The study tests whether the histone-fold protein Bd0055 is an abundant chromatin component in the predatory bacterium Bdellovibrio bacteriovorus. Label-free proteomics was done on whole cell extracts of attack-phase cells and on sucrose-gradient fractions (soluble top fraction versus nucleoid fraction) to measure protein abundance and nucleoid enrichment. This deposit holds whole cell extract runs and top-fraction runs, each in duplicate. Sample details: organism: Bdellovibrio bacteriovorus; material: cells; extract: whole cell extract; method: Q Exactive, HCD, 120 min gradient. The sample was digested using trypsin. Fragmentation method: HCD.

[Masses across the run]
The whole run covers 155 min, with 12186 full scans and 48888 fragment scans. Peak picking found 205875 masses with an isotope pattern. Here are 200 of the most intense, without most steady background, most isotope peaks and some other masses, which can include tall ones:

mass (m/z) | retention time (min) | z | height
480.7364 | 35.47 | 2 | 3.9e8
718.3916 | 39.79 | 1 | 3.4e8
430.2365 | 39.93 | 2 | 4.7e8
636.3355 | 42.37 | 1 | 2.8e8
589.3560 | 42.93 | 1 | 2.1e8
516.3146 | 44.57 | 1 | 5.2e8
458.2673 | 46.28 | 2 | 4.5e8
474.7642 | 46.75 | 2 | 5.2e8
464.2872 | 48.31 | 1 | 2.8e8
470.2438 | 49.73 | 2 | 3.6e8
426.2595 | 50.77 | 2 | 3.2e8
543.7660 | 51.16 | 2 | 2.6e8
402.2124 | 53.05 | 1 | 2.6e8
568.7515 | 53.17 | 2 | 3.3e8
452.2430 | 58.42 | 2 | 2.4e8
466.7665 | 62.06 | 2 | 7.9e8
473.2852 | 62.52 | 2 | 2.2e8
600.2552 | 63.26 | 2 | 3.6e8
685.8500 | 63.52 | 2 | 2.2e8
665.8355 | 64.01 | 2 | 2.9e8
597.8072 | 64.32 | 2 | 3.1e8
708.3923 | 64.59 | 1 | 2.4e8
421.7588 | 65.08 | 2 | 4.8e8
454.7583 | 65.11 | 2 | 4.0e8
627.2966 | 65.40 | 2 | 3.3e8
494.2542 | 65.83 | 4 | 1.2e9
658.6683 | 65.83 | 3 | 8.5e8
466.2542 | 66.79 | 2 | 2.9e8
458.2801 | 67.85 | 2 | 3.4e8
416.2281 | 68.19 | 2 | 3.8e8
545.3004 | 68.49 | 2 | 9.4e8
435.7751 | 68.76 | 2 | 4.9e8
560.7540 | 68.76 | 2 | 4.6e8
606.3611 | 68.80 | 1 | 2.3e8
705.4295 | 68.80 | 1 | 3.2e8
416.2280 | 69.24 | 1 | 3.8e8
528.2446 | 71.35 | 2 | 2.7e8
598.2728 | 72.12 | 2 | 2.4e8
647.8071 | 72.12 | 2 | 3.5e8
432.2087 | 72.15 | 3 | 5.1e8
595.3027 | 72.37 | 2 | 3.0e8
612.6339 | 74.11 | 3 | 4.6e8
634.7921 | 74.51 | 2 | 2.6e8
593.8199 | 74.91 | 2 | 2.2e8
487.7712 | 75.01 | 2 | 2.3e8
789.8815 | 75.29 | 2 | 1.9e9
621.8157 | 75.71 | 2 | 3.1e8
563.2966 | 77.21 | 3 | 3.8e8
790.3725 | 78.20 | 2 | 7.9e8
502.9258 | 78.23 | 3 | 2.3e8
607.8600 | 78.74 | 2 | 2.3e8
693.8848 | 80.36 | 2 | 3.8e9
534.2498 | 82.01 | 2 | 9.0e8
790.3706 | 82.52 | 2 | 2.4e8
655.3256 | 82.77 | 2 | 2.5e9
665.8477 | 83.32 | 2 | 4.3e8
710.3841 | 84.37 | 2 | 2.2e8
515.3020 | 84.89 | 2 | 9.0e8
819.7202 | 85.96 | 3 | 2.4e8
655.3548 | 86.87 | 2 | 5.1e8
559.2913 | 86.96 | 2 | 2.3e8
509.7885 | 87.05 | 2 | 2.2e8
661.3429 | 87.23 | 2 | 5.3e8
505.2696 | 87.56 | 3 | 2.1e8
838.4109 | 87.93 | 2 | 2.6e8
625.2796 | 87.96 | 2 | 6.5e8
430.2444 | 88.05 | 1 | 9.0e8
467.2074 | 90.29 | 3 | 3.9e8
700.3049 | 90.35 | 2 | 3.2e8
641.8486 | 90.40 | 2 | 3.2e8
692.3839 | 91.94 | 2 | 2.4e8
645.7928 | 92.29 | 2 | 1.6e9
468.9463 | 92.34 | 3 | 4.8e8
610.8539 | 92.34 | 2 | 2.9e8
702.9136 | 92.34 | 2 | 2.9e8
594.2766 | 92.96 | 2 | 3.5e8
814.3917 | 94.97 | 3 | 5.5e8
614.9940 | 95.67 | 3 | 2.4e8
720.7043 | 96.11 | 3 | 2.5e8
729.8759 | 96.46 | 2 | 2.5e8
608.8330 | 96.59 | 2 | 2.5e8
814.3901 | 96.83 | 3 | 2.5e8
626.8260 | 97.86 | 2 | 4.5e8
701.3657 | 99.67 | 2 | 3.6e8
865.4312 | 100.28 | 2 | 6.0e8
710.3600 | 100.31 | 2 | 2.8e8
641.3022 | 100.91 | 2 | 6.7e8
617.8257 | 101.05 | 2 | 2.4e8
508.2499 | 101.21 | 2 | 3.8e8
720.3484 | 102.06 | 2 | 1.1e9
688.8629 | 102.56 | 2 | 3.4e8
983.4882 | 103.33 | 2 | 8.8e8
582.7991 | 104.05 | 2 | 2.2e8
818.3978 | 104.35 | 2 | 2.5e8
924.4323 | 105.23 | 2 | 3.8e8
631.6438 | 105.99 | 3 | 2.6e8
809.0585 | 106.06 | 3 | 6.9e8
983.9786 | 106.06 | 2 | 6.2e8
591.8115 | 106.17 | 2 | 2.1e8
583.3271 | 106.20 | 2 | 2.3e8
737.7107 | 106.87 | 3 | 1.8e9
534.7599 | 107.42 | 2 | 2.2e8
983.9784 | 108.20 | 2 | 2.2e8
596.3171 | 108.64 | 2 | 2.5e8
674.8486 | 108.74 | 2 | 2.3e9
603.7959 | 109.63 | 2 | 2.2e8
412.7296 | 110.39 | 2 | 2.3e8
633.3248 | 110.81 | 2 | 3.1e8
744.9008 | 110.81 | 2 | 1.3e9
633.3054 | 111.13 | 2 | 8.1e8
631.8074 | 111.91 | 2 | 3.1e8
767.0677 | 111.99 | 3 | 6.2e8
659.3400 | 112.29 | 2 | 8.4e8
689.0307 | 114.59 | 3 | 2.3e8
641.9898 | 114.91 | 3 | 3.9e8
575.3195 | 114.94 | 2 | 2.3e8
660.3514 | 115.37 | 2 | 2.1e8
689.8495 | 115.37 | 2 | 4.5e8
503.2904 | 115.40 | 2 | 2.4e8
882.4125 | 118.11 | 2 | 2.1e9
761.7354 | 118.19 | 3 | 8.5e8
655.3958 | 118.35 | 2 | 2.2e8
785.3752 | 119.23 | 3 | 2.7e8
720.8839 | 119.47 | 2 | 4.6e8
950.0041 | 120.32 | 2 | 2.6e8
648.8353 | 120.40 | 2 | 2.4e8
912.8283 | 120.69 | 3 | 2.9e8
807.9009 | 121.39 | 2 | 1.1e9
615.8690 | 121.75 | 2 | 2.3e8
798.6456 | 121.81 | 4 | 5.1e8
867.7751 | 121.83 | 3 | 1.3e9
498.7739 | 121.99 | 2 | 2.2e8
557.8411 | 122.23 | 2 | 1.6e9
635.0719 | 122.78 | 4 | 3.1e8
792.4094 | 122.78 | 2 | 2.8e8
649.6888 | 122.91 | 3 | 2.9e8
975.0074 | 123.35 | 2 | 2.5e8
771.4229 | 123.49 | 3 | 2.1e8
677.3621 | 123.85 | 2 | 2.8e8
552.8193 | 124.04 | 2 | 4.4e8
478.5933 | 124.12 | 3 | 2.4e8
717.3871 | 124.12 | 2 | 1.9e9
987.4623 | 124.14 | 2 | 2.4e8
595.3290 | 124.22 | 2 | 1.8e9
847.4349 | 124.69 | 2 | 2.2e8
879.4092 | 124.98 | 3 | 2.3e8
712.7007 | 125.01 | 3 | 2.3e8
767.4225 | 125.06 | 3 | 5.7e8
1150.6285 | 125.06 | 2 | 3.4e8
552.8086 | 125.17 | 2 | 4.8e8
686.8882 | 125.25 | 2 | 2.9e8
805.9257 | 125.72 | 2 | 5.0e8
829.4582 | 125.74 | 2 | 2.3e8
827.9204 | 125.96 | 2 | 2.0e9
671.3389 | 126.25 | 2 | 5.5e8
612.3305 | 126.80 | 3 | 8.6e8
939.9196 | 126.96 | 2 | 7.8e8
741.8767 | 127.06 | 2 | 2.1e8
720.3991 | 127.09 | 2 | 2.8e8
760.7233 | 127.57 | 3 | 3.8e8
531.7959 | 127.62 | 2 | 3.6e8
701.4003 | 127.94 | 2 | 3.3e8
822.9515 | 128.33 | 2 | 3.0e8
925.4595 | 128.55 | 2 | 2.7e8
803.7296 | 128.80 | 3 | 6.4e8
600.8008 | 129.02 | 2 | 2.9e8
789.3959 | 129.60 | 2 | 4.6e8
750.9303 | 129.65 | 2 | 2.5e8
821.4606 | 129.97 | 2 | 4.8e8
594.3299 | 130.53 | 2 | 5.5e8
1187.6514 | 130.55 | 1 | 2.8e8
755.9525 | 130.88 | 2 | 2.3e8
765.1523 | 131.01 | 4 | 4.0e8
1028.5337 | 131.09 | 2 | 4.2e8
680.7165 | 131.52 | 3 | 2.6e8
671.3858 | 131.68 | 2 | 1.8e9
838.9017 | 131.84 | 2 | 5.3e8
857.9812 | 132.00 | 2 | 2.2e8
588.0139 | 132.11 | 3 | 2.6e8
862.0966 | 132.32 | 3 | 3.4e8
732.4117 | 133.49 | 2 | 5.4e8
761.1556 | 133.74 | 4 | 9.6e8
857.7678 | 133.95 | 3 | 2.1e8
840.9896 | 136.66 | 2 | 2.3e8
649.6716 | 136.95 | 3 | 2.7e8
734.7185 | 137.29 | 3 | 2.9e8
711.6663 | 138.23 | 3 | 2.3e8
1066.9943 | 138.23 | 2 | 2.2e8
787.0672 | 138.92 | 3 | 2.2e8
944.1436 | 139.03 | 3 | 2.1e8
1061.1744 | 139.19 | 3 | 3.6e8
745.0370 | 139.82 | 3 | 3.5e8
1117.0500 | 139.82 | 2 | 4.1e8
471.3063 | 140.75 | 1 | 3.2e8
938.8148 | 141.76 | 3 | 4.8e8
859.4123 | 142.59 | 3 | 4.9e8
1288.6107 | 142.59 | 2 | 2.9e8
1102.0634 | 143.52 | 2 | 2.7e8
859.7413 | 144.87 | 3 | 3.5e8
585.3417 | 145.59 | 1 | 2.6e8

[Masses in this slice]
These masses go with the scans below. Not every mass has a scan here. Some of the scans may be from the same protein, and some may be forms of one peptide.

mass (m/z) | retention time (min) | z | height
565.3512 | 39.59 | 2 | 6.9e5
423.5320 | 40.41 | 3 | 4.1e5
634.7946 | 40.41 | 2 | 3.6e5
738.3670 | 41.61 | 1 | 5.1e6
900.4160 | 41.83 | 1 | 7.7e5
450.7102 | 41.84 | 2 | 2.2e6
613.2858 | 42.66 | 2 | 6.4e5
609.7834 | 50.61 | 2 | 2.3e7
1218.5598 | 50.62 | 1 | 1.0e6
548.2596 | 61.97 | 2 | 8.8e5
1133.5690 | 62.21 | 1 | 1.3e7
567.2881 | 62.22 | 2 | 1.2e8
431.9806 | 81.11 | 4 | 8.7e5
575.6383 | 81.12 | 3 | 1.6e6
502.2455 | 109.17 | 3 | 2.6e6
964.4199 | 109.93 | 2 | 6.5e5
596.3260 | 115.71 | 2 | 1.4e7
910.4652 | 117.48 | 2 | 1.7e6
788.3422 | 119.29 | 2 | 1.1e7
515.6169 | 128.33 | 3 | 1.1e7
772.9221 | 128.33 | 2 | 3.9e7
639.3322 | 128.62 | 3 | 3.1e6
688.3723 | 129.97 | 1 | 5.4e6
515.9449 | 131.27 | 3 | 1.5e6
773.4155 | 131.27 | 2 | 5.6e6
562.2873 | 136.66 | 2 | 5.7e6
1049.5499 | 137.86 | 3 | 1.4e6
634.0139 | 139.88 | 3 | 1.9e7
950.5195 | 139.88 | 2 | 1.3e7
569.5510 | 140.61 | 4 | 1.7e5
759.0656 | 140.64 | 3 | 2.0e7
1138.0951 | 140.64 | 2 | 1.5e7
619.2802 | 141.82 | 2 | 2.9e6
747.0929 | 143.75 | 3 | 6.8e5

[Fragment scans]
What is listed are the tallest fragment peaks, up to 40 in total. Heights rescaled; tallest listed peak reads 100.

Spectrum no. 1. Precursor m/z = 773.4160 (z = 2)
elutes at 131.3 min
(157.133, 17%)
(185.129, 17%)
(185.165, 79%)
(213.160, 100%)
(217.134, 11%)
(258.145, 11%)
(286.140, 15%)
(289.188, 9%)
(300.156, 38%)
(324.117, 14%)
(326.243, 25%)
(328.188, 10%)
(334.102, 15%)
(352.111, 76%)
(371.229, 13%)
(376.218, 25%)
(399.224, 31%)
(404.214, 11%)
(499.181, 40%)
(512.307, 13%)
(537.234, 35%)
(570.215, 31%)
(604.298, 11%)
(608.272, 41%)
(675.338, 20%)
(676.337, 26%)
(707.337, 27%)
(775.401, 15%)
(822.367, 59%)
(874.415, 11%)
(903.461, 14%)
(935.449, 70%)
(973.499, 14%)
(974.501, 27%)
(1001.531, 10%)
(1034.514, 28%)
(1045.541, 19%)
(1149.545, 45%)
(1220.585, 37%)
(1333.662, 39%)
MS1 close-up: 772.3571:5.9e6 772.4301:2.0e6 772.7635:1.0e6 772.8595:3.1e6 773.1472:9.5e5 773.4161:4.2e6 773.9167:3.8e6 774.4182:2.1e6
Peak assignments:
537.234 → y4
608.272 → y5
707.337 → y6
822.367 → y7
935.449 → y8
1034.514 → y9
1149.545 → y10
1220.585 → y11
1333.662 → y12
213.160 → b2
326.243 → b3
512.307 → b5
258.145 → y2-18
185.165 → a2
157.133 → internal LA-28
185.129 → internal LA
286.140 → internal ADV
300.156 → internal LAD
328.188 → internal DVL
399.224 → internal VLAD
ID: LVLADVLDVAC[Carbamidomethyl]TQ[Deamidated]K
Probability: 95%
Next best: none close

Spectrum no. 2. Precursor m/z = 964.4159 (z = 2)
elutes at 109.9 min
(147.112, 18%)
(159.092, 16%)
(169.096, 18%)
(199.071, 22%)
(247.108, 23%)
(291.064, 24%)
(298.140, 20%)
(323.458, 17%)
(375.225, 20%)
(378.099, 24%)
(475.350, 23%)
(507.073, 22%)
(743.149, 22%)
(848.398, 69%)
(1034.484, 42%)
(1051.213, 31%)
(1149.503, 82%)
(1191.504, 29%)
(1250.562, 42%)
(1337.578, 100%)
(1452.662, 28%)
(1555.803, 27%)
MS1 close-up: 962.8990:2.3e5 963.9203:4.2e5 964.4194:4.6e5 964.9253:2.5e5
Peak assignments: -
ID: none found

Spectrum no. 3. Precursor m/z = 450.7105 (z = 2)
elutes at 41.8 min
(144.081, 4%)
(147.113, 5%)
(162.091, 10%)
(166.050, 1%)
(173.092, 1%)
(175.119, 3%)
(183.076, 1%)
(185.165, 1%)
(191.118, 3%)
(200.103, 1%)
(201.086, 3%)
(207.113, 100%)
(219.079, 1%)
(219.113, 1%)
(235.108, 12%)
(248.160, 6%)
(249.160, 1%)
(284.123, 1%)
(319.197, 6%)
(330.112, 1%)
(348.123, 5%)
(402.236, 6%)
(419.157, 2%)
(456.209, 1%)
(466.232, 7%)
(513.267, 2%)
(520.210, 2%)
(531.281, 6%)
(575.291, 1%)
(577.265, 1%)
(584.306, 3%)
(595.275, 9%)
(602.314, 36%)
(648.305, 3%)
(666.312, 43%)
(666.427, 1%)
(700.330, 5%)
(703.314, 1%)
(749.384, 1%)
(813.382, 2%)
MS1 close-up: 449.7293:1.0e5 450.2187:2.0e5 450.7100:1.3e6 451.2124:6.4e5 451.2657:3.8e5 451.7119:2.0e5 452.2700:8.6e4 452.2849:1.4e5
Peak assignments:
147.113 → y1
248.160 → y2
319.197 → y3
466.232 → y4
595.275 → y5
666.312 → y6
813.382 → y7
235.108 → b2
402.236 → y4-64
531.281 → y5-64
577.265 → y5-18
602.314 → y6-64
648.305 → y6-18
749.384 → y7-64
207.113 → a2
173.092 → internal AT
183.076 → internal AE-18
191.118 → internal FA-28
201.086 → internal AE
219.079 → internal M[Oxidation]A
219.113 → internal FA
330.112 → internal AEM[Oxidation]-18
348.123 → internal AEM[Oxidation]
419.157 → internal AEM[Oxidation]A
ID: SFAEM[Oxidation]ATK
Probability: 99%
Next best: none close

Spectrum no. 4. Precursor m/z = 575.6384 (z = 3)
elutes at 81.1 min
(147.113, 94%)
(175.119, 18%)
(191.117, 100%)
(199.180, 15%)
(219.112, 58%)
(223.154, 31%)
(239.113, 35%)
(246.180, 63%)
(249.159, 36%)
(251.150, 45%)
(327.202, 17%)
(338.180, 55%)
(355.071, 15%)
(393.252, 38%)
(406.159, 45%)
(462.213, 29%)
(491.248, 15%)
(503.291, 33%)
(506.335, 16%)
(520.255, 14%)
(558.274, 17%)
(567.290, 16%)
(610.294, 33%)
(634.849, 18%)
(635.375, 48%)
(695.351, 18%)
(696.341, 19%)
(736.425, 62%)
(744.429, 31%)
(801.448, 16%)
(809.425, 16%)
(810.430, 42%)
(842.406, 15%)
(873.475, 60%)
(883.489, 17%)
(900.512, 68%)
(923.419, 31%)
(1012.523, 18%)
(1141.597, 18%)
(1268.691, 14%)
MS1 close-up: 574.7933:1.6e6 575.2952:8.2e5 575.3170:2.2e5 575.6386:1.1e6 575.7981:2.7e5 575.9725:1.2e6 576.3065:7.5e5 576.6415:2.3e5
Peak assignments:
147.113 → y1
246.180 → y2
393.252 → y3
506.335 → y4
635.375 → y5
736.425 → y6
883.489 → y7
1012.523 → y8
1268.691 → y10
634.849 → y10^2
219.112 → b2
842.406 → b7
610.294 → b10^2
695.351 → b6-18
696.341 → b6-17
191.117 → a2
239.113 → internal TH
491.248 → internal FTEL
ID: FATHKQEFTELFVK
Probability: 99%
Next best: none close

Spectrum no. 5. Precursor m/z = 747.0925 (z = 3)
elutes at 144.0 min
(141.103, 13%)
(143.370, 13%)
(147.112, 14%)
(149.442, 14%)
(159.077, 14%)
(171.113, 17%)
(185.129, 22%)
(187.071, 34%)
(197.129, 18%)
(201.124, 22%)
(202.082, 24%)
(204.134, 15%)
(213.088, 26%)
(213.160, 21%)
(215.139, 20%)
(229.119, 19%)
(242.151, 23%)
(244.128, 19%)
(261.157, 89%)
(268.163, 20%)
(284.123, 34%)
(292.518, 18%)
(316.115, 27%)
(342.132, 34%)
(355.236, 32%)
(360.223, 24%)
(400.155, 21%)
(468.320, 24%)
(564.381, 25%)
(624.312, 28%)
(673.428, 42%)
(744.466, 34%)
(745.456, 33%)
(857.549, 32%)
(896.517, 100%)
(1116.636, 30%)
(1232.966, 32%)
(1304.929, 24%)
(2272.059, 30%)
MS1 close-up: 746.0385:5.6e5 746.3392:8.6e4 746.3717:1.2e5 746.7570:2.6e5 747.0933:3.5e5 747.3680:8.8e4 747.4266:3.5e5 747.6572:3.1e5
Peak assignments: -
ID: unknown

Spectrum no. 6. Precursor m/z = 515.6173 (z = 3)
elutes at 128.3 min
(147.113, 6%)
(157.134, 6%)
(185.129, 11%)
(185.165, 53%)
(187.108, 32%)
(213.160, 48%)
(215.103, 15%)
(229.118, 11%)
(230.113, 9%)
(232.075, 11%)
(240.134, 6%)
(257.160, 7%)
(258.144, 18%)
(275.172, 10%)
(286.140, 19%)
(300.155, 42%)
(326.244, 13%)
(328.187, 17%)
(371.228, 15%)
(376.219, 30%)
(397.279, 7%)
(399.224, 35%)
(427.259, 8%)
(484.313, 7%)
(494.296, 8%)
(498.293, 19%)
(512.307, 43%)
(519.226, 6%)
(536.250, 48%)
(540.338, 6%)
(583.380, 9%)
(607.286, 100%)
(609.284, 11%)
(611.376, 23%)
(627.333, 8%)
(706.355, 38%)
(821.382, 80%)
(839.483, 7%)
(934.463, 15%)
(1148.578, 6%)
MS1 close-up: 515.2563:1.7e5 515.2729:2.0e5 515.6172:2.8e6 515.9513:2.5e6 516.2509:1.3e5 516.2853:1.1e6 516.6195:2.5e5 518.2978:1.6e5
Against scan 1, this peptide measures about 0.99 Da lighter. Recurring here: that scan's b2, b3 and b5. Moved by the same mass: that scan's y4 to 536.250, y5 to 607.286, y6 to 706.355, y7 to 821.382, y8 to 934.463.
Peak assignments:
147.113 → y1
275.172 → y2
376.219 → y3
536.250 → y4
607.286 → y5
706.355 → y6
821.382 → y7
934.463 → y8
213.160 → b2
326.244 → b3
397.279 → b4
512.307 → b5
611.376 → b6
839.483 → b8
257.160 → y2-18
258.144 → y2-17
519.226 → y4-17
494.296 → b5-18
185.165 → a2
484.313 → a5
583.380 → a6
157.134 → internal LA-28
185.129 → internal LA
187.108 → internal DV-28
215.103 → internal DV
229.118 → internal LD
230.113 → internal TQ
232.075 → internal AC[Carbamidomethyl]
286.140 → internal ADV
300.155 → internal LAD
328.187 → internal DVL
399.224 → internal VLAD
ID: LVLADVLDVAC[Carbamidomethyl]TQK
Probability: 99%
Next best: none close

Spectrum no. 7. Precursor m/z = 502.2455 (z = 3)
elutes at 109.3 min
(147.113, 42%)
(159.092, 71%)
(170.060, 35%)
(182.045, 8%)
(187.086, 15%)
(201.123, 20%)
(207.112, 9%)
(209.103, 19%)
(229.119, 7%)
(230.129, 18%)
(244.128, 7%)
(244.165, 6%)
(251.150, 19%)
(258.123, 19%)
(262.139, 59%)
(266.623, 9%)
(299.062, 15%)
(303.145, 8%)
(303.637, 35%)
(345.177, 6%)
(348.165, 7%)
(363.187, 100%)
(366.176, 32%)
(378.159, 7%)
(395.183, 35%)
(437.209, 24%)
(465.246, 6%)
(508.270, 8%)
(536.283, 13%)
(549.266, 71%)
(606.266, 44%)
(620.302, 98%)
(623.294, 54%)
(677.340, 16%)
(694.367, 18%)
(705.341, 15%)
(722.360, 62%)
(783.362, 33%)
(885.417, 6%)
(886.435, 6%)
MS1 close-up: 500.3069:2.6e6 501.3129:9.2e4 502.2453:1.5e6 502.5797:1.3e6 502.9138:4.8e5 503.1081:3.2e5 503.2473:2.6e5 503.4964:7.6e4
Peak assignments:
147.113 → y1
262.139 → y2
363.187 → y3
549.266 → y4
620.302 → y5
783.362 → y6
258.123 → b2
395.183 → b3
508.270 → b4
623.294 → b5
722.360 → b6
885.417 → b7
244.128 → y2-18
345.177 → y3-18
266.623 → y4-17^2
303.145 → b5-18^2
230.129 → a2
694.367 → a6
201.123 → internal LD-28
209.103 → internal AH
229.119 → internal LD
251.150 → internal HL
366.176 → internal HLD
465.246 → internal HLDV
159.092 → W immonium
ID: WAHLDVYAWTDK
Probability: 99%
Next best: none close

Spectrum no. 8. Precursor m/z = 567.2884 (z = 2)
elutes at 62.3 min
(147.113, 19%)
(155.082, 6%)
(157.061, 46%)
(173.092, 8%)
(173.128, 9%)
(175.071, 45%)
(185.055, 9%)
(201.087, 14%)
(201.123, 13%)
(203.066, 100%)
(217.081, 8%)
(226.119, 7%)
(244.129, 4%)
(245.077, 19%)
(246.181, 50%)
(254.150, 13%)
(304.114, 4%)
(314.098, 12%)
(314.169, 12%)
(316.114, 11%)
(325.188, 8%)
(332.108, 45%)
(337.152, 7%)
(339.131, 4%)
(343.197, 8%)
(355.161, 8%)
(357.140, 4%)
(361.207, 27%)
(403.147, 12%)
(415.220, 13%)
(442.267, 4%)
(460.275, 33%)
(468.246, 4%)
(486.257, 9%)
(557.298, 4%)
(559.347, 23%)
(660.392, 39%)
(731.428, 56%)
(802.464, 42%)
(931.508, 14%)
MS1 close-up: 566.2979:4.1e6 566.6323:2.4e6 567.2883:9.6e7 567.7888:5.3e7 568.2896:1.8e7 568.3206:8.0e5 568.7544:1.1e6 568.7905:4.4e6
Peak assignments:
147.113 → y1
246.181 → y2
361.207 → y3
460.275 → y4
559.347 → y5
660.392 → y6
731.428 → y7
802.464 → y8
931.508 → y9
203.066 → b2
332.108 → b3
403.147 → b4
343.197 → y3-18
442.267 → y4-18
185.055 → b2-18
314.098 → b3-18
175.071 → a2
304.114 → a3
155.082 → internal AT-18
173.092 → internal AT
173.128 → internal TV-28
201.087 → internal EA
201.123 → internal TV
217.081 → internal DE-28
226.119 → internal AAT-18
244.129 → internal AAT
245.077 → internal DE
314.169 → internal VVD
316.114 → internal DEA
415.220 → internal TVVD
ID: SDEAATVVDVK
Probability: 99%
Next best: none close

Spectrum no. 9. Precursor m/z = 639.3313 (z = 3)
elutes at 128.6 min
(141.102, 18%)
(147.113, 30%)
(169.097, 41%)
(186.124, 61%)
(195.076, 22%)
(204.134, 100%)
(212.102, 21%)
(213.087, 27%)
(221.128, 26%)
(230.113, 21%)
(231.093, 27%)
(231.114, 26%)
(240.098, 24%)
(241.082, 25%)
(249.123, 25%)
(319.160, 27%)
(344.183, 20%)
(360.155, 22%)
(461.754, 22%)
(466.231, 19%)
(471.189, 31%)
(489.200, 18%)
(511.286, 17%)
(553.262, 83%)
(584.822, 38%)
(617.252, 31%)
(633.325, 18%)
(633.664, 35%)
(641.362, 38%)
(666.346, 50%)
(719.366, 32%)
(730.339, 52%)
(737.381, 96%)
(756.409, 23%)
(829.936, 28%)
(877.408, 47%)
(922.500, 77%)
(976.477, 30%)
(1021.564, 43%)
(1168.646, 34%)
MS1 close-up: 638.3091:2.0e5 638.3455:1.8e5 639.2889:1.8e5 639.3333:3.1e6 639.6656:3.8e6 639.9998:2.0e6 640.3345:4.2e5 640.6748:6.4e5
Peak assignments:
147.113 → y1
204.134 → y2
319.160 → y3
466.231 → y4
553.262 → y5
666.346 → y6
737.381 → y7
922.500 → y8
461.754 → y8^2
1021.564 → y9
511.286 → y9^2
1168.646 → y10
584.822 → y10^2
641.362 → y11^2
756.409 → y13^2
829.936 → y14^2
186.124 → y2-18
719.366 → y7-18
240.098 → b2-18
241.082 → b2-17
489.200 → b4-17
617.252 → b5-18
730.339 → b6-18
877.408 → b7-18
976.477 → b8-18
230.113 → a2
633.325 → precursor-18^3
633.664 → precursor-17^3
221.128 → internal FT-28
231.114 → internal FT-18
249.123 → internal FT
344.183 → internal TEL
ID: QEFTELFVK[Carbamidomethyl]AISFDGK
Probability: 90%
Next best: none close

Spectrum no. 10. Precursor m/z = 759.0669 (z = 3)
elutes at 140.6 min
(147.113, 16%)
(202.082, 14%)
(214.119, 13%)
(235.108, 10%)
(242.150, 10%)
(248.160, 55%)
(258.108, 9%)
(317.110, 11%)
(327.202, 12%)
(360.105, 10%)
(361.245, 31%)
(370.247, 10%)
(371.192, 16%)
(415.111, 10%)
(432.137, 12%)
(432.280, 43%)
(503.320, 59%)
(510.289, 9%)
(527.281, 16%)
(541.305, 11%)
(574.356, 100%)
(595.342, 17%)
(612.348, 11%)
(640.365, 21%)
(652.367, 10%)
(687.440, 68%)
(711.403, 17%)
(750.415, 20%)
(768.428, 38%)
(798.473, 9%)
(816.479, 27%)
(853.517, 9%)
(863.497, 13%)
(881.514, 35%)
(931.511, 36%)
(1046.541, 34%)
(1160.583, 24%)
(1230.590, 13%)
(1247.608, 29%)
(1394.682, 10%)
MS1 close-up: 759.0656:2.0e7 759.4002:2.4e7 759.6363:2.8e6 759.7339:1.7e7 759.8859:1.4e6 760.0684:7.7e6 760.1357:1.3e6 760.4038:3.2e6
Peak assignments:
147.113 → y1
248.160 → y2
361.245 → y3
432.280 → y4
503.320 → y5
574.356 → y6
687.440 → y7
816.479 → y8
931.511 → y9
1046.541 → y10
1160.583 → y11
1247.608 → y12
1394.682 → y13
327.202 → b4
527.281 → b6
640.365 → b7
711.403 → b8
768.428 → b9
881.514 → b10
798.473 → y8-18
1230.590 → y12-17
750.415 → b9-18
863.497 → b10-18
853.517 → a10
202.082 → internal SN
214.119 → internal AAA
235.108 → internal FS
242.150 → internal LGA
258.108 → internal GAE
317.110 → internal SND
360.105 → internal DDE
371.192 → internal LGAE
432.137 → internal SNDD
ID: VGLGAEIAGLFSNDDELAAALTK
Probability: 99%
Next best: none close

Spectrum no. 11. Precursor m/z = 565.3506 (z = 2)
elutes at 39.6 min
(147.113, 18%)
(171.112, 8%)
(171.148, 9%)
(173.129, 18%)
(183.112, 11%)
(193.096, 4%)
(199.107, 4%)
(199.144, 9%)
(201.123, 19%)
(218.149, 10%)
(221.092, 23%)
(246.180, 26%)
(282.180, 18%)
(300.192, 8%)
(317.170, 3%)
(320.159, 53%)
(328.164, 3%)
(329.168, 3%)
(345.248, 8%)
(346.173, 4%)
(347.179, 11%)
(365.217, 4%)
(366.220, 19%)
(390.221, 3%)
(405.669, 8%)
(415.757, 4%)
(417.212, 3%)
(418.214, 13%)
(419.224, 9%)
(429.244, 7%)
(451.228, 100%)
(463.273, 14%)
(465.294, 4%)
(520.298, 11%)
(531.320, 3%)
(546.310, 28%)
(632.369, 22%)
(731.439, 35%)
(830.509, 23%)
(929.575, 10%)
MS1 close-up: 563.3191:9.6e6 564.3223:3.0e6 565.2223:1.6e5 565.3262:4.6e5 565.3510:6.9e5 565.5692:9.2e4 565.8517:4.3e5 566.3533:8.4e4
Peak assignments:
147.113 → y1
218.149 → y2
531.320 → y4
632.369 → y5
731.439 → y6
366.220 → y6^2
830.509 → y7
415.757 → y7^2
929.575 → y8
465.294 → y8^2
201.123 → b2
300.192 → b3
183.112 → b2-18
282.180 → b3-18
173.129 → a2
ID: VTVVVTK[Carbamidomethyl]QAK
Probability: 75%
Next best: none close

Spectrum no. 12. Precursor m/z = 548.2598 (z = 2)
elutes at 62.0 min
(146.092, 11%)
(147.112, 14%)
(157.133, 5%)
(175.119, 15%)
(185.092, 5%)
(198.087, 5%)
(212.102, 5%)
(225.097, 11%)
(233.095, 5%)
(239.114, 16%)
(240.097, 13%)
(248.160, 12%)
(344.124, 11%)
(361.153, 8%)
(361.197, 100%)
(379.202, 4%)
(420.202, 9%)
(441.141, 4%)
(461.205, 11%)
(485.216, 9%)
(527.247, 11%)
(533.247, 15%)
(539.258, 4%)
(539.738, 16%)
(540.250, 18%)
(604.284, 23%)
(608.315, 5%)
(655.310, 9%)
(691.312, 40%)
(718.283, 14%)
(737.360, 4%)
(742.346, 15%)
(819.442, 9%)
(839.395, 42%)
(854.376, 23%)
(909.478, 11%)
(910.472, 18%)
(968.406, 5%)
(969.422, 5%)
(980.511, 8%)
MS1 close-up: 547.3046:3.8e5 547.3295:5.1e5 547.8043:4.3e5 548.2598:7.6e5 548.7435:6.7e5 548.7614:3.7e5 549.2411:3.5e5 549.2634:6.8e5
Peak assignments:
147.112 → y1
248.160 → y2
379.202 → y3
655.310 → y5
742.346 → y6
839.395 → y7
420.202 → y7^2
239.114 → b2-18
240.097 → b2-17
539.258 → precursor-18^2
185.092 → internal PS
233.095 → internal MT
461.205 → internal PSFE
ID: QQPSFEMTK
Probability: 99%
Next best: none close
Likely co-fragmented peptide: QNYSAGDWR/2 at m/z 548.74, with y1 175.119, y2 361.197, y4 533.247, y5 604.284, y6 691.312, y7 854.376

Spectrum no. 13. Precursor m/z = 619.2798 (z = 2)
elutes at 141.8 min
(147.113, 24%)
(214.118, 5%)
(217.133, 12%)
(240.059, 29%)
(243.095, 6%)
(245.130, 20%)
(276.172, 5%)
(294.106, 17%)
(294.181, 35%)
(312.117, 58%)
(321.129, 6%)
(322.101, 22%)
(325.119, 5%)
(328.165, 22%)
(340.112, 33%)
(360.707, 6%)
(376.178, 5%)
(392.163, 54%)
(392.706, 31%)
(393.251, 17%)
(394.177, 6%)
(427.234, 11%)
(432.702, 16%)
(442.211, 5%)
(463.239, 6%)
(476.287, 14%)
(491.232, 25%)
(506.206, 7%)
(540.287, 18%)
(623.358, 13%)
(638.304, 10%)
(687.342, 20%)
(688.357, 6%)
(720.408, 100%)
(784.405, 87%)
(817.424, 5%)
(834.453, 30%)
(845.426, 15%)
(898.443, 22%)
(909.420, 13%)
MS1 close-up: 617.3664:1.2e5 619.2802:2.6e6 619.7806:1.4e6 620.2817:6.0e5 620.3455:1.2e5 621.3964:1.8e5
Peak assignments: -
ID: no confident match

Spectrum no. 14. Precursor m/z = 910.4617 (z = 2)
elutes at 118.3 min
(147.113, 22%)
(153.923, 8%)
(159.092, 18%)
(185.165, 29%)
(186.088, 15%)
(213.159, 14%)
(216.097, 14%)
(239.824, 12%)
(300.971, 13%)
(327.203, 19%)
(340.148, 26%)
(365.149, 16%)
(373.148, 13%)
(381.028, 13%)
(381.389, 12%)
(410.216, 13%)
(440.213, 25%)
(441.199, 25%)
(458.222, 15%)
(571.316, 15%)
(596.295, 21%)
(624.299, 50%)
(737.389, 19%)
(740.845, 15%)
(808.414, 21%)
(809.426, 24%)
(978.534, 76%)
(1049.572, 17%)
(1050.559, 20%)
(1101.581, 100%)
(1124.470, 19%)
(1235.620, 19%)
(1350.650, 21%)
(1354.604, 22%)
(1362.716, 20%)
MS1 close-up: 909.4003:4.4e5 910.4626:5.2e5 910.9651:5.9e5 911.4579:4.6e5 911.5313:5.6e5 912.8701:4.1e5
Peak assignments: -
ID: none found

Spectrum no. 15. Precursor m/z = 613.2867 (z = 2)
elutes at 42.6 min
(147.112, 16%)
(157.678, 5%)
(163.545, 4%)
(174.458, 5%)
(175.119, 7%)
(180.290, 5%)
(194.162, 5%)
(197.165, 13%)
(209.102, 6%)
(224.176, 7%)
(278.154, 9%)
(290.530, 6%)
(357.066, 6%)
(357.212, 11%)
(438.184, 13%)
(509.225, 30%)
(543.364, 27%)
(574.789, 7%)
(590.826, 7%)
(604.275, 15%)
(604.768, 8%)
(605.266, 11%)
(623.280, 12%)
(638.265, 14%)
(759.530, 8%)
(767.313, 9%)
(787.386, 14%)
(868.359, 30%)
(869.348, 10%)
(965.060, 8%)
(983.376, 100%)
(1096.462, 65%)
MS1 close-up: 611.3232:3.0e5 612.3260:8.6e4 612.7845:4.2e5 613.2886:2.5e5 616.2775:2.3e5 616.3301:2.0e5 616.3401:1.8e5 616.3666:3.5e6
Peak assignments:
147.112 → y1
278.154 → y2
438.184 → y3
509.225 → y4
638.265 → y5
767.313 → y6
868.359 → y7
983.376 → y8
1096.462 → y9
357.212 → b3
787.386 → b7
224.176 → b2-18
604.275 → precursor-17^2
ID: KLDTEEAC[Carbamidomethyl]MK via the M+1 peak
Probability: 99%
Next best: none close

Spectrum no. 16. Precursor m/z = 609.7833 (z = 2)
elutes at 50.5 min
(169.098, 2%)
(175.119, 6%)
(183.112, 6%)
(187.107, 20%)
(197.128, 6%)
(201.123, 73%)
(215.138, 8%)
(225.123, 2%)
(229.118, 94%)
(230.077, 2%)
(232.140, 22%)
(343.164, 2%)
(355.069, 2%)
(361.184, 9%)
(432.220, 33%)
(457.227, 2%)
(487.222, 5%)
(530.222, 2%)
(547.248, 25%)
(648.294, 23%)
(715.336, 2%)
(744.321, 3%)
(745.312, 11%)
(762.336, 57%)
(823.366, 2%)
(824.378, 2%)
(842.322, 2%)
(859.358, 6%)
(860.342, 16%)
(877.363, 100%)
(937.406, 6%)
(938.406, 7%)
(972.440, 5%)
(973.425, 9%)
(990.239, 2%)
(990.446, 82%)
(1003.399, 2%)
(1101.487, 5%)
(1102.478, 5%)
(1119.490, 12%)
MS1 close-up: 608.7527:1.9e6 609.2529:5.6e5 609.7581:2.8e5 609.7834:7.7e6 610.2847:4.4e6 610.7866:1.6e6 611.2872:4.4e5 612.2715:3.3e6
Peak assignments:
175.119 → y1
232.140 → y2
361.184 → y3
432.220 → y4
547.248 → y5
648.294 → y6
762.336 → y7
877.363 → y8
990.446 → y9
1119.490 → y10
229.118 → b2
457.227 → b4
530.222 → y5-17
744.321 → y7-18
745.312 → y7-17
859.358 → y8-18
860.342 → y8-17
972.440 → y9-18
973.425 → y9-17
1101.487 → y10-18
201.123 → a2
230.077 → internal DN
ID: VEIDNTDAEGR
Probability: 99%
Next best: none close

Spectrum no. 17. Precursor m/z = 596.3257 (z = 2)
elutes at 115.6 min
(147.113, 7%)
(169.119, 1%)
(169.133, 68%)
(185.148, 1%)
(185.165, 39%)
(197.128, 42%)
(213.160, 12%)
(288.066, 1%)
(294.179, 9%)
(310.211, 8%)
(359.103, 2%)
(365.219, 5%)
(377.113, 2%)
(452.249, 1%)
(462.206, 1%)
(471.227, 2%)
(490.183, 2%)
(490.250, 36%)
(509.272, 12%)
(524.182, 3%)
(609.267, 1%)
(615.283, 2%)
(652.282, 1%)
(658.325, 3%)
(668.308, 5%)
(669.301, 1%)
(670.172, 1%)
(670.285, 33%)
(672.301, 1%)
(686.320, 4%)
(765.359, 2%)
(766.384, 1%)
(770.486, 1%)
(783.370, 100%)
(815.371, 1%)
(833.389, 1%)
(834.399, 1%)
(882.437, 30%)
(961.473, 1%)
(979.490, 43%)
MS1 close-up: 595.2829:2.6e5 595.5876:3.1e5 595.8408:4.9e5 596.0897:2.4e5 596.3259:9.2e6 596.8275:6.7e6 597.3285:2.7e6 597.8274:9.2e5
Peak assignments: -
ID: unknown

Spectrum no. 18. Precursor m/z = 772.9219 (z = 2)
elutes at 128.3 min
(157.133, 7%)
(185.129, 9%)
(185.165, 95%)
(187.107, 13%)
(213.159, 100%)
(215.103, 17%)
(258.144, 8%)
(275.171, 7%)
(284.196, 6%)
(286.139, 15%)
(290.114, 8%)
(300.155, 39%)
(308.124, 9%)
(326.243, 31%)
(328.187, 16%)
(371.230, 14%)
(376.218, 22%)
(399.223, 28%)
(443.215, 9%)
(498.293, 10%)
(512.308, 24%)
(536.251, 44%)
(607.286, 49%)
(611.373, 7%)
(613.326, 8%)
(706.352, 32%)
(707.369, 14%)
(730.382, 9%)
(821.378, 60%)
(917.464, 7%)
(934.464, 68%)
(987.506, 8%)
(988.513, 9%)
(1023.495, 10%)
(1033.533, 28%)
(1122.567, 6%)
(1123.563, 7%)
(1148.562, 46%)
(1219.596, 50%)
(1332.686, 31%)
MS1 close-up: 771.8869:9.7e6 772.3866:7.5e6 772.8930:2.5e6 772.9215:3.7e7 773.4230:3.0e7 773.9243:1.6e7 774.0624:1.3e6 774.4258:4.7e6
The same neutral mass as scan 6, at another charge and at about the same time. The peaks in common include scan 6's b6, y2, y3, y4, y5, y6, y7 and y8.
Peak assignments:
275.171 → y2
376.218 → y3
536.251 → y4
607.286 → y5
706.352 → y6
821.378 → y7
934.464 → y8
1033.533 → y9
1148.562 → y10
1219.596 → y11
1332.686 → y12
213.159 → b2
326.243 → b3
512.308 → b5
611.373 → b6
258.144 → y2-17
707.369 → y13-18^2
185.165 → a2
157.133 → internal LA-28
185.129 → internal LA
187.107 → internal DV-28
215.103 → internal DV
284.196 → internal VLA
286.139 → internal ADV
300.155 → internal LAD
328.187 → internal DVL
399.223 → internal VLAD
443.215 → internal DVLD
ID: LVLADVLDVAC[Carbamidomethyl]TQK
Probability: 99%
Next best: none close

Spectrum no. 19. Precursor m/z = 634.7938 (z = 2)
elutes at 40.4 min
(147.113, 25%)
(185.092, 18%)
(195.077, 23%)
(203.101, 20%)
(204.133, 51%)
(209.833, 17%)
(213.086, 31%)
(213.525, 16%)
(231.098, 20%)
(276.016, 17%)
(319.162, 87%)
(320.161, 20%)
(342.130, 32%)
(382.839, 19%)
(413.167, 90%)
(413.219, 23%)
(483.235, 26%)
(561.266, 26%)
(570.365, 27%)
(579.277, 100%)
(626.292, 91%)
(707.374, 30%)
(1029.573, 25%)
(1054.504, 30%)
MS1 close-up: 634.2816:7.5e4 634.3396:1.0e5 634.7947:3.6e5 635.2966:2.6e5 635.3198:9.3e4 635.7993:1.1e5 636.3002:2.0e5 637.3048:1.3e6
Peak assignments:
147.113 → y1
204.133 → y2
319.162 → y3
579.277 → y5
707.374 → y6
231.098 → b2
561.266 → y10-18^2
213.086 → b2-18
342.130 → b3-18
413.167 → b4-18
203.101 → a2
ID: ETEAMKPYN[Deamidated]GK
Probability: 98%
Next best: none close

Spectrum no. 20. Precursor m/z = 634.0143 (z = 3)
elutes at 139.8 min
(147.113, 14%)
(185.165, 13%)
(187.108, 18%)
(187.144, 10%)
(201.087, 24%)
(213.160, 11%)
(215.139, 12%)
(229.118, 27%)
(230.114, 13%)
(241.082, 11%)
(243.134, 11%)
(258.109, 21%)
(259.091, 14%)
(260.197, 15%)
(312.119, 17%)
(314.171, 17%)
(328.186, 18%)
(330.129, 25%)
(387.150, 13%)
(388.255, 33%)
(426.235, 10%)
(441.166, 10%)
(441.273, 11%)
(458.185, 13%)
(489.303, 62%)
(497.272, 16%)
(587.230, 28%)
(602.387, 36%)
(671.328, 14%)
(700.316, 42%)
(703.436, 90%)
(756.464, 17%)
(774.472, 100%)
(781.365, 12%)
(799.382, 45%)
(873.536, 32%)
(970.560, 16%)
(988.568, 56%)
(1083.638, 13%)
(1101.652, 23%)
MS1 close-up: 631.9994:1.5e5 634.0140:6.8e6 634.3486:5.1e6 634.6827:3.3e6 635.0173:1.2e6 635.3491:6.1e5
Peak assignments:
147.113 → y1
260.197 → y2
388.255 → y4
489.303 → y5
602.387 → y6
703.436 → y7
774.472 → y8
873.536 → y9
988.568 → y10
1101.652 → y11
258.109 → b3
387.150 → b4
458.185 → b5
587.230 → b6
700.316 → b7
799.382 → b8
756.464 → y8-18
970.560 → y10-18
1083.638 → y11-18
230.114 → a3
185.165 → internal LV-28
187.144 → internal TL-28
201.087 → internal AE
213.160 → internal LV
215.139 → internal TL
229.118 → internal ID
241.082 → internal EE-18
243.134 → internal EL
259.091 → internal EE
312.119 → internal AEE-18
314.171 → internal AEL
328.186 → internal VID
330.129 → internal AEE
441.273 → internal LVID
ID: GAEEAELVIDVATLTGAIK
Probability: 99%
Next best: none close

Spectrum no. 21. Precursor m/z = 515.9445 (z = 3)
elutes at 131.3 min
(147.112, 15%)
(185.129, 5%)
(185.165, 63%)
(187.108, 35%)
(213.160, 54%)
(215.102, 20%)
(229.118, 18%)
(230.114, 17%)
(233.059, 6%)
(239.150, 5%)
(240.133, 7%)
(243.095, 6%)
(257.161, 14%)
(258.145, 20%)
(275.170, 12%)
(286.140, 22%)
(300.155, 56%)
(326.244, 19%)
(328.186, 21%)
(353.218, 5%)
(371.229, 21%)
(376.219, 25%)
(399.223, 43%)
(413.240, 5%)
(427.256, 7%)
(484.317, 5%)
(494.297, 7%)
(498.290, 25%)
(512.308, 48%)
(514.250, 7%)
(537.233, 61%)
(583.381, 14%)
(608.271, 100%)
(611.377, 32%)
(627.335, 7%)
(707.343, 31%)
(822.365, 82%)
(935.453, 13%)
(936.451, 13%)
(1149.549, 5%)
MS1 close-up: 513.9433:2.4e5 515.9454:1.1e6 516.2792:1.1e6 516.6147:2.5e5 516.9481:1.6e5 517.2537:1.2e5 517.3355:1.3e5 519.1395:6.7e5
Peak assignments:
147.112 → y1
537.233 → y4
608.271 → y5
707.343 → y6
822.365 → y7
935.453 → y8
1149.549 → y10
213.160 → b2
326.244 → b3
512.308 → b5
611.377 → b6
258.145 → y2-18
494.297 → b5-18
185.165 → a2
484.317 → a5
583.381 → a6
185.129 → internal LA
187.108 → internal DV-28
215.102 → internal DV
229.118 → internal LD
286.140 → internal ADV
300.155 → internal LAD
328.186 → internal DVL
399.223 → internal VLAD
427.256 → internal VLDV
936.451 → y8 isotope
ID: LVLADVLDVAC[Carbamidomethyl]TQ[Deamidated]K
Probability: 45%
Next best: none close

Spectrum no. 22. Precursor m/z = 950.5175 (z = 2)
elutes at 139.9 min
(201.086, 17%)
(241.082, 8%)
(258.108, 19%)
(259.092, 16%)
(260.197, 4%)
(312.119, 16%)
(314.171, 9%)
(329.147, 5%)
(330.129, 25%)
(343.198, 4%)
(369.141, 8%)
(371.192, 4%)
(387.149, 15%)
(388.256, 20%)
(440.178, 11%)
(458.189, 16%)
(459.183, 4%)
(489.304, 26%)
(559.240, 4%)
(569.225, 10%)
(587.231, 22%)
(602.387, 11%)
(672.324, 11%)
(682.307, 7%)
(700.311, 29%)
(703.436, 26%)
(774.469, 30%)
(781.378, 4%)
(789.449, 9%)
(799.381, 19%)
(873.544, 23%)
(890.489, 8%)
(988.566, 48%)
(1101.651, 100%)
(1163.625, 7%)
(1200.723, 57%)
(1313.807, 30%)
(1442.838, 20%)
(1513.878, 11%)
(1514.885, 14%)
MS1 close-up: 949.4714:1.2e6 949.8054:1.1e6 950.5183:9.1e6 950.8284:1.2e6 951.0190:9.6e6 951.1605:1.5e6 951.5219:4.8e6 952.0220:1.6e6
Same neutral mass as scan 20, at another charge and at about the same time. The peaks in common include scan 20's y4, y5, y6, y7, y8, y9, y10 and y11.
Peak assignments:
260.197 → y2
388.256 → y4
489.304 → y5
602.387 → y6
703.436 → y7
774.469 → y8
873.544 → y9
988.566 → y10
1101.651 → y11
1200.723 → y12
1313.807 → y13
1442.838 → y14
1513.878 → y15
258.108 → b3
387.149 → b4
458.189 → b5
587.231 → b6
700.311 → b7
799.381 → b8
369.141 → b4-18
440.178 → b5-18
569.225 → b6-18
682.307 → b7-18
781.378 → b8-18
559.240 → a6
672.324 → a7
201.086 → internal AE
241.082 → internal EE-18
259.092 → internal EE
312.119 → internal AEE-18
314.171 → internal AEL
330.129 → internal AEE
343.198 → internal LTGA
1514.885 → y15 isotope
ID: GAEEAELVIDVATLTGAIK
Probability: 99%
Next best: none close

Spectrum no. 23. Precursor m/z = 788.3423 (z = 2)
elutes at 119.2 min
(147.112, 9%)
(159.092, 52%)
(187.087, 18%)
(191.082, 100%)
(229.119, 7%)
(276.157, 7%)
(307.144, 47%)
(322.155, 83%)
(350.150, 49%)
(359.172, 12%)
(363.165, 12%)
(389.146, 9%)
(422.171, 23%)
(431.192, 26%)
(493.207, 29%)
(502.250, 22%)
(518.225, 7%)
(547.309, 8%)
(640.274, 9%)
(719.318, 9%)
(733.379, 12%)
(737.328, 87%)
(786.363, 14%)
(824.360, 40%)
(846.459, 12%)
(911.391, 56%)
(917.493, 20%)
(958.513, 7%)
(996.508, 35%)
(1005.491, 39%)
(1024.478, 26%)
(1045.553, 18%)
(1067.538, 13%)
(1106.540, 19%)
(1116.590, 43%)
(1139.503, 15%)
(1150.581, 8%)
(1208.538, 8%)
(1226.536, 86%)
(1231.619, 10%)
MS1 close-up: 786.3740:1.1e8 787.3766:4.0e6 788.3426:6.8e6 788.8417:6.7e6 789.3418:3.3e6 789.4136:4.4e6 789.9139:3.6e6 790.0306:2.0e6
Peak assignments:
147.112 → y1
307.144 → y2
422.171 → y3
493.207 → y4
640.274 → y5
737.328 → y6
824.360 → y7
911.391 → y8
1024.478 → y9
1139.503 → y10
1226.536 → y11
350.150 → b2
719.318 → y6-18
322.155 → a2
229.119 → internal DL
389.146 → internal WSD
431.192 → internal PFAD
159.092 → W immonium
ID: YWSDLSSPFADC[Carbamidomethyl]K
Probability: 99%
Next best: none close

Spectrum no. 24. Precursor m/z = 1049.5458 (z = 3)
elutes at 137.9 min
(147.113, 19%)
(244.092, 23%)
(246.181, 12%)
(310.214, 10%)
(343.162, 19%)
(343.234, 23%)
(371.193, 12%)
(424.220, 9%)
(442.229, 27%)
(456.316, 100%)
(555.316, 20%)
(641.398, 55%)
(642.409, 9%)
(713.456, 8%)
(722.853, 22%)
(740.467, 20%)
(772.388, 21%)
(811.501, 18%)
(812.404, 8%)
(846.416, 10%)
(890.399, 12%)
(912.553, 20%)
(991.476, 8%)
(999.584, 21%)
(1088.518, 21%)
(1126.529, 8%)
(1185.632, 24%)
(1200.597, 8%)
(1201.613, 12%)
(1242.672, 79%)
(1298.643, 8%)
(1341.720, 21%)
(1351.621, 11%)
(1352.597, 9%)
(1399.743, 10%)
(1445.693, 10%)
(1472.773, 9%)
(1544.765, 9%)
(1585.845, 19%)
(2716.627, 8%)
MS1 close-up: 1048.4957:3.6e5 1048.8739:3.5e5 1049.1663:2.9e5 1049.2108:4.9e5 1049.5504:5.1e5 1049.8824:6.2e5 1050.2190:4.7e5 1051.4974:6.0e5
Peak assignments:
147.113 → y1
246.181 → y2
456.316 → y4
641.398 → y6
740.467 → y7
811.501 → y8
912.553 → y9
999.584 → y10
1185.632 → y12
1242.672 → y13
1341.720 → y14
371.193 → b3
442.229 → b4
555.316 → b5
812.404 → b8
1088.518 → b10
1201.613 → b11
424.220 → b4-18
1298.643 → b12-17
244.092 → internal NE
310.214 → internal PLV
343.162 → internal NEV
ID: LEQALGAEFEINEVLM[Oxidation]VGGESTAVGQPLVK via the M+2 peak
Probability: 99%
Next best: none close

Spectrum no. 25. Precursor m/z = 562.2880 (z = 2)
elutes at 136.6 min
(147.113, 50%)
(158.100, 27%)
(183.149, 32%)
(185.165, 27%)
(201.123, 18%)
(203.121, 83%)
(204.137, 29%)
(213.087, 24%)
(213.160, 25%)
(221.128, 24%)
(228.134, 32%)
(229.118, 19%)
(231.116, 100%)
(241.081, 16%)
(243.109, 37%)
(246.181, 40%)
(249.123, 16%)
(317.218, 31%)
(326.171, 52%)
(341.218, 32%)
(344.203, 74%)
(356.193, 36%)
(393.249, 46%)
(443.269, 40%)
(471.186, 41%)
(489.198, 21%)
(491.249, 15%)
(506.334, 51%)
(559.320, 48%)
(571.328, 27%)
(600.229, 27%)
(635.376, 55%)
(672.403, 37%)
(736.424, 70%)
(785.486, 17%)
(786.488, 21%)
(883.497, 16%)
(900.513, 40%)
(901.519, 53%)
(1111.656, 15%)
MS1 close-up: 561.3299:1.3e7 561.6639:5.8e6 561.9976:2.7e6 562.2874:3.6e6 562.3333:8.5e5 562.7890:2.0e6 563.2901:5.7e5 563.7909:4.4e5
Relative to scan 4, the neutral mass is about 601.33 Da lighter. Recurring here: scan 4's y1, y2, y3, y4, y5, y6 and y7. Moved by the same mass: scan 4's b7 to 241.081 (b2 here).
Peak assignments:
147.113 → y1
246.181 → y2
393.249 → y3
506.334 → y4
635.376 → y5
736.424 → y6
883.497 → y7
241.081 → b2
489.198 → b4
471.186 → b4-18
600.229 → b5-18
213.087 → a2
491.249 → internal FTEL
ID: [Gln->pyro-Glu]-QEFTELFVK
Probability: 99%
Next best: none close
Likely co-fragmented peptide: MVIVQPLDLLNQIGK/3 at m/z 561.00, with b2 231.116, y3 317.218, b3 344.203, b4 443.269, y5 559.320, b5 571.328, y6 672.403, y7 785.486, y8 900.513

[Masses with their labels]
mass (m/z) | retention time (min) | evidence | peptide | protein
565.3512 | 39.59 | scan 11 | VTVVVTK[Carbamidomethyl]QAK (uncertain) | rplU, if the peptide is right
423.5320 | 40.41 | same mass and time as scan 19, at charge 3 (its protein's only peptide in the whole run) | ETEAMKPYN[Deamidated]GK | Uncharacterized protein (Q6MRG5) (rests on one peptide)
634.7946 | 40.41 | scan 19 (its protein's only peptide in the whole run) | ETEAMKPYN[Deamidated]GK | Uncharacterized protein (Q6MRG5) (rests on one peptide)
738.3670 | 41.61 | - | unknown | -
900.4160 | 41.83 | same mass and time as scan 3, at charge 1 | SFAEM[Oxidation]ATK | pepA
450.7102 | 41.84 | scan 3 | SFAEM[Oxidation]ATK | pepA
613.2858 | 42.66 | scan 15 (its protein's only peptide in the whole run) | KLDTEEAC[Carbamidomethyl]MK via the M+1 peak | Uncharacterized protein (Q6MRG5) (rests on one peptide)
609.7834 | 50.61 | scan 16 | VEIDNTDAEGR | pepA
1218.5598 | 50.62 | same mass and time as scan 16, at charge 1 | VEIDNTDAEGR | pepA
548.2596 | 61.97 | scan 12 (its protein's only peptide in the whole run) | QQPSFEMTK | Yip1 domain-containing protein (Q6MMR9) (rests on one peptide)
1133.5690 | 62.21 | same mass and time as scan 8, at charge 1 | SDEAATVVDVK | rplU
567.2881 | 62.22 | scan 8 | SDEAATVVDVK | rplU
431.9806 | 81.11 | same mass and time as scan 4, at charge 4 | FATHKQEFTELFVK | rplU
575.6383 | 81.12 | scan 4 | FATHKQEFTELFVK | rplU
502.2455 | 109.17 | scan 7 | WAHLDVYAWTDK | pepA
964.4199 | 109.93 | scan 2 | unknown | -
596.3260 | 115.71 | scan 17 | unknown | -
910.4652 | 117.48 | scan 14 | unknown | -
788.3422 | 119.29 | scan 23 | YWSDLSSPFADC[Carbamidomethyl]K | pepA
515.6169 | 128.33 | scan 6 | LVLADVLDVAC[Carbamidomethyl]TQK | pepA
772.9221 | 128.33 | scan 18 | LVLADVLDVAC[Carbamidomethyl]TQK | pepA
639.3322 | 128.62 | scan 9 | QEFTELFVK[Carbamidomethyl]AISFDGK | rplU
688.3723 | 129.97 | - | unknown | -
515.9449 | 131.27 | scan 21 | LVLADVLDVAC[Carbamidomethyl]TQ[Deamidated]K (only a guess) | pepA, if the peptide is right
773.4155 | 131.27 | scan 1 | LVLADVLDVAC[Carbamidomethyl]TQ[Deamidated]K | pepA
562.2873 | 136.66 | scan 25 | [Gln->pyro-Glu]-QEFTELFVK | rplU
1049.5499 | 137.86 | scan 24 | LEQALGAEFEINEVLM[Oxidation]VGGESTAVGQPLVK via the M+2 peak | rplU
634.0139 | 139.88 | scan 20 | GAEEAELVIDVATLTGAIK | pepA
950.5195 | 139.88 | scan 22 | GAEEAELVIDVATLTGAIK | pepA
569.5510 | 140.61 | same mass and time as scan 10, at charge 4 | VGLGAEIAGLFSNDDELAAALTK | pepA
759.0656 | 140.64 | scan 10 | VGLGAEIAGLFSNDDELAAALTK | pepA
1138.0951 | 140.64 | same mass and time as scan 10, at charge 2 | VGLGAEIAGLFSNDDELAAALTK | pepA
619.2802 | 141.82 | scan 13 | unknown | -
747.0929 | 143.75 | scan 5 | unknown | -

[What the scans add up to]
- Scans 1, 3, 6, 7, 10, 16, 18, 20, 22 and 23: 7 peptides of Cytosol aminopeptidase (pepA, Q6MK58). These scans cover residues 211-218, 354-420, 438-450 and 475-486 of its 514 residues. Scan 21 may belong here too.
- Scans 4, 8, 9, 24 and 25: 5 peptides of Large ribosomal subunit protein bL21 (rplU, Q6MGS3). These scans cover residues 25-54, 85-105 and 109-119 of its 187 residues. Scan 11 may belong here too.
- Scans 15 and 19: 2 peptides of Uncharacterized protein (Bd0120, Q6MRG5). These scans cover residues 36-46 and 54-63 of its 102 residues.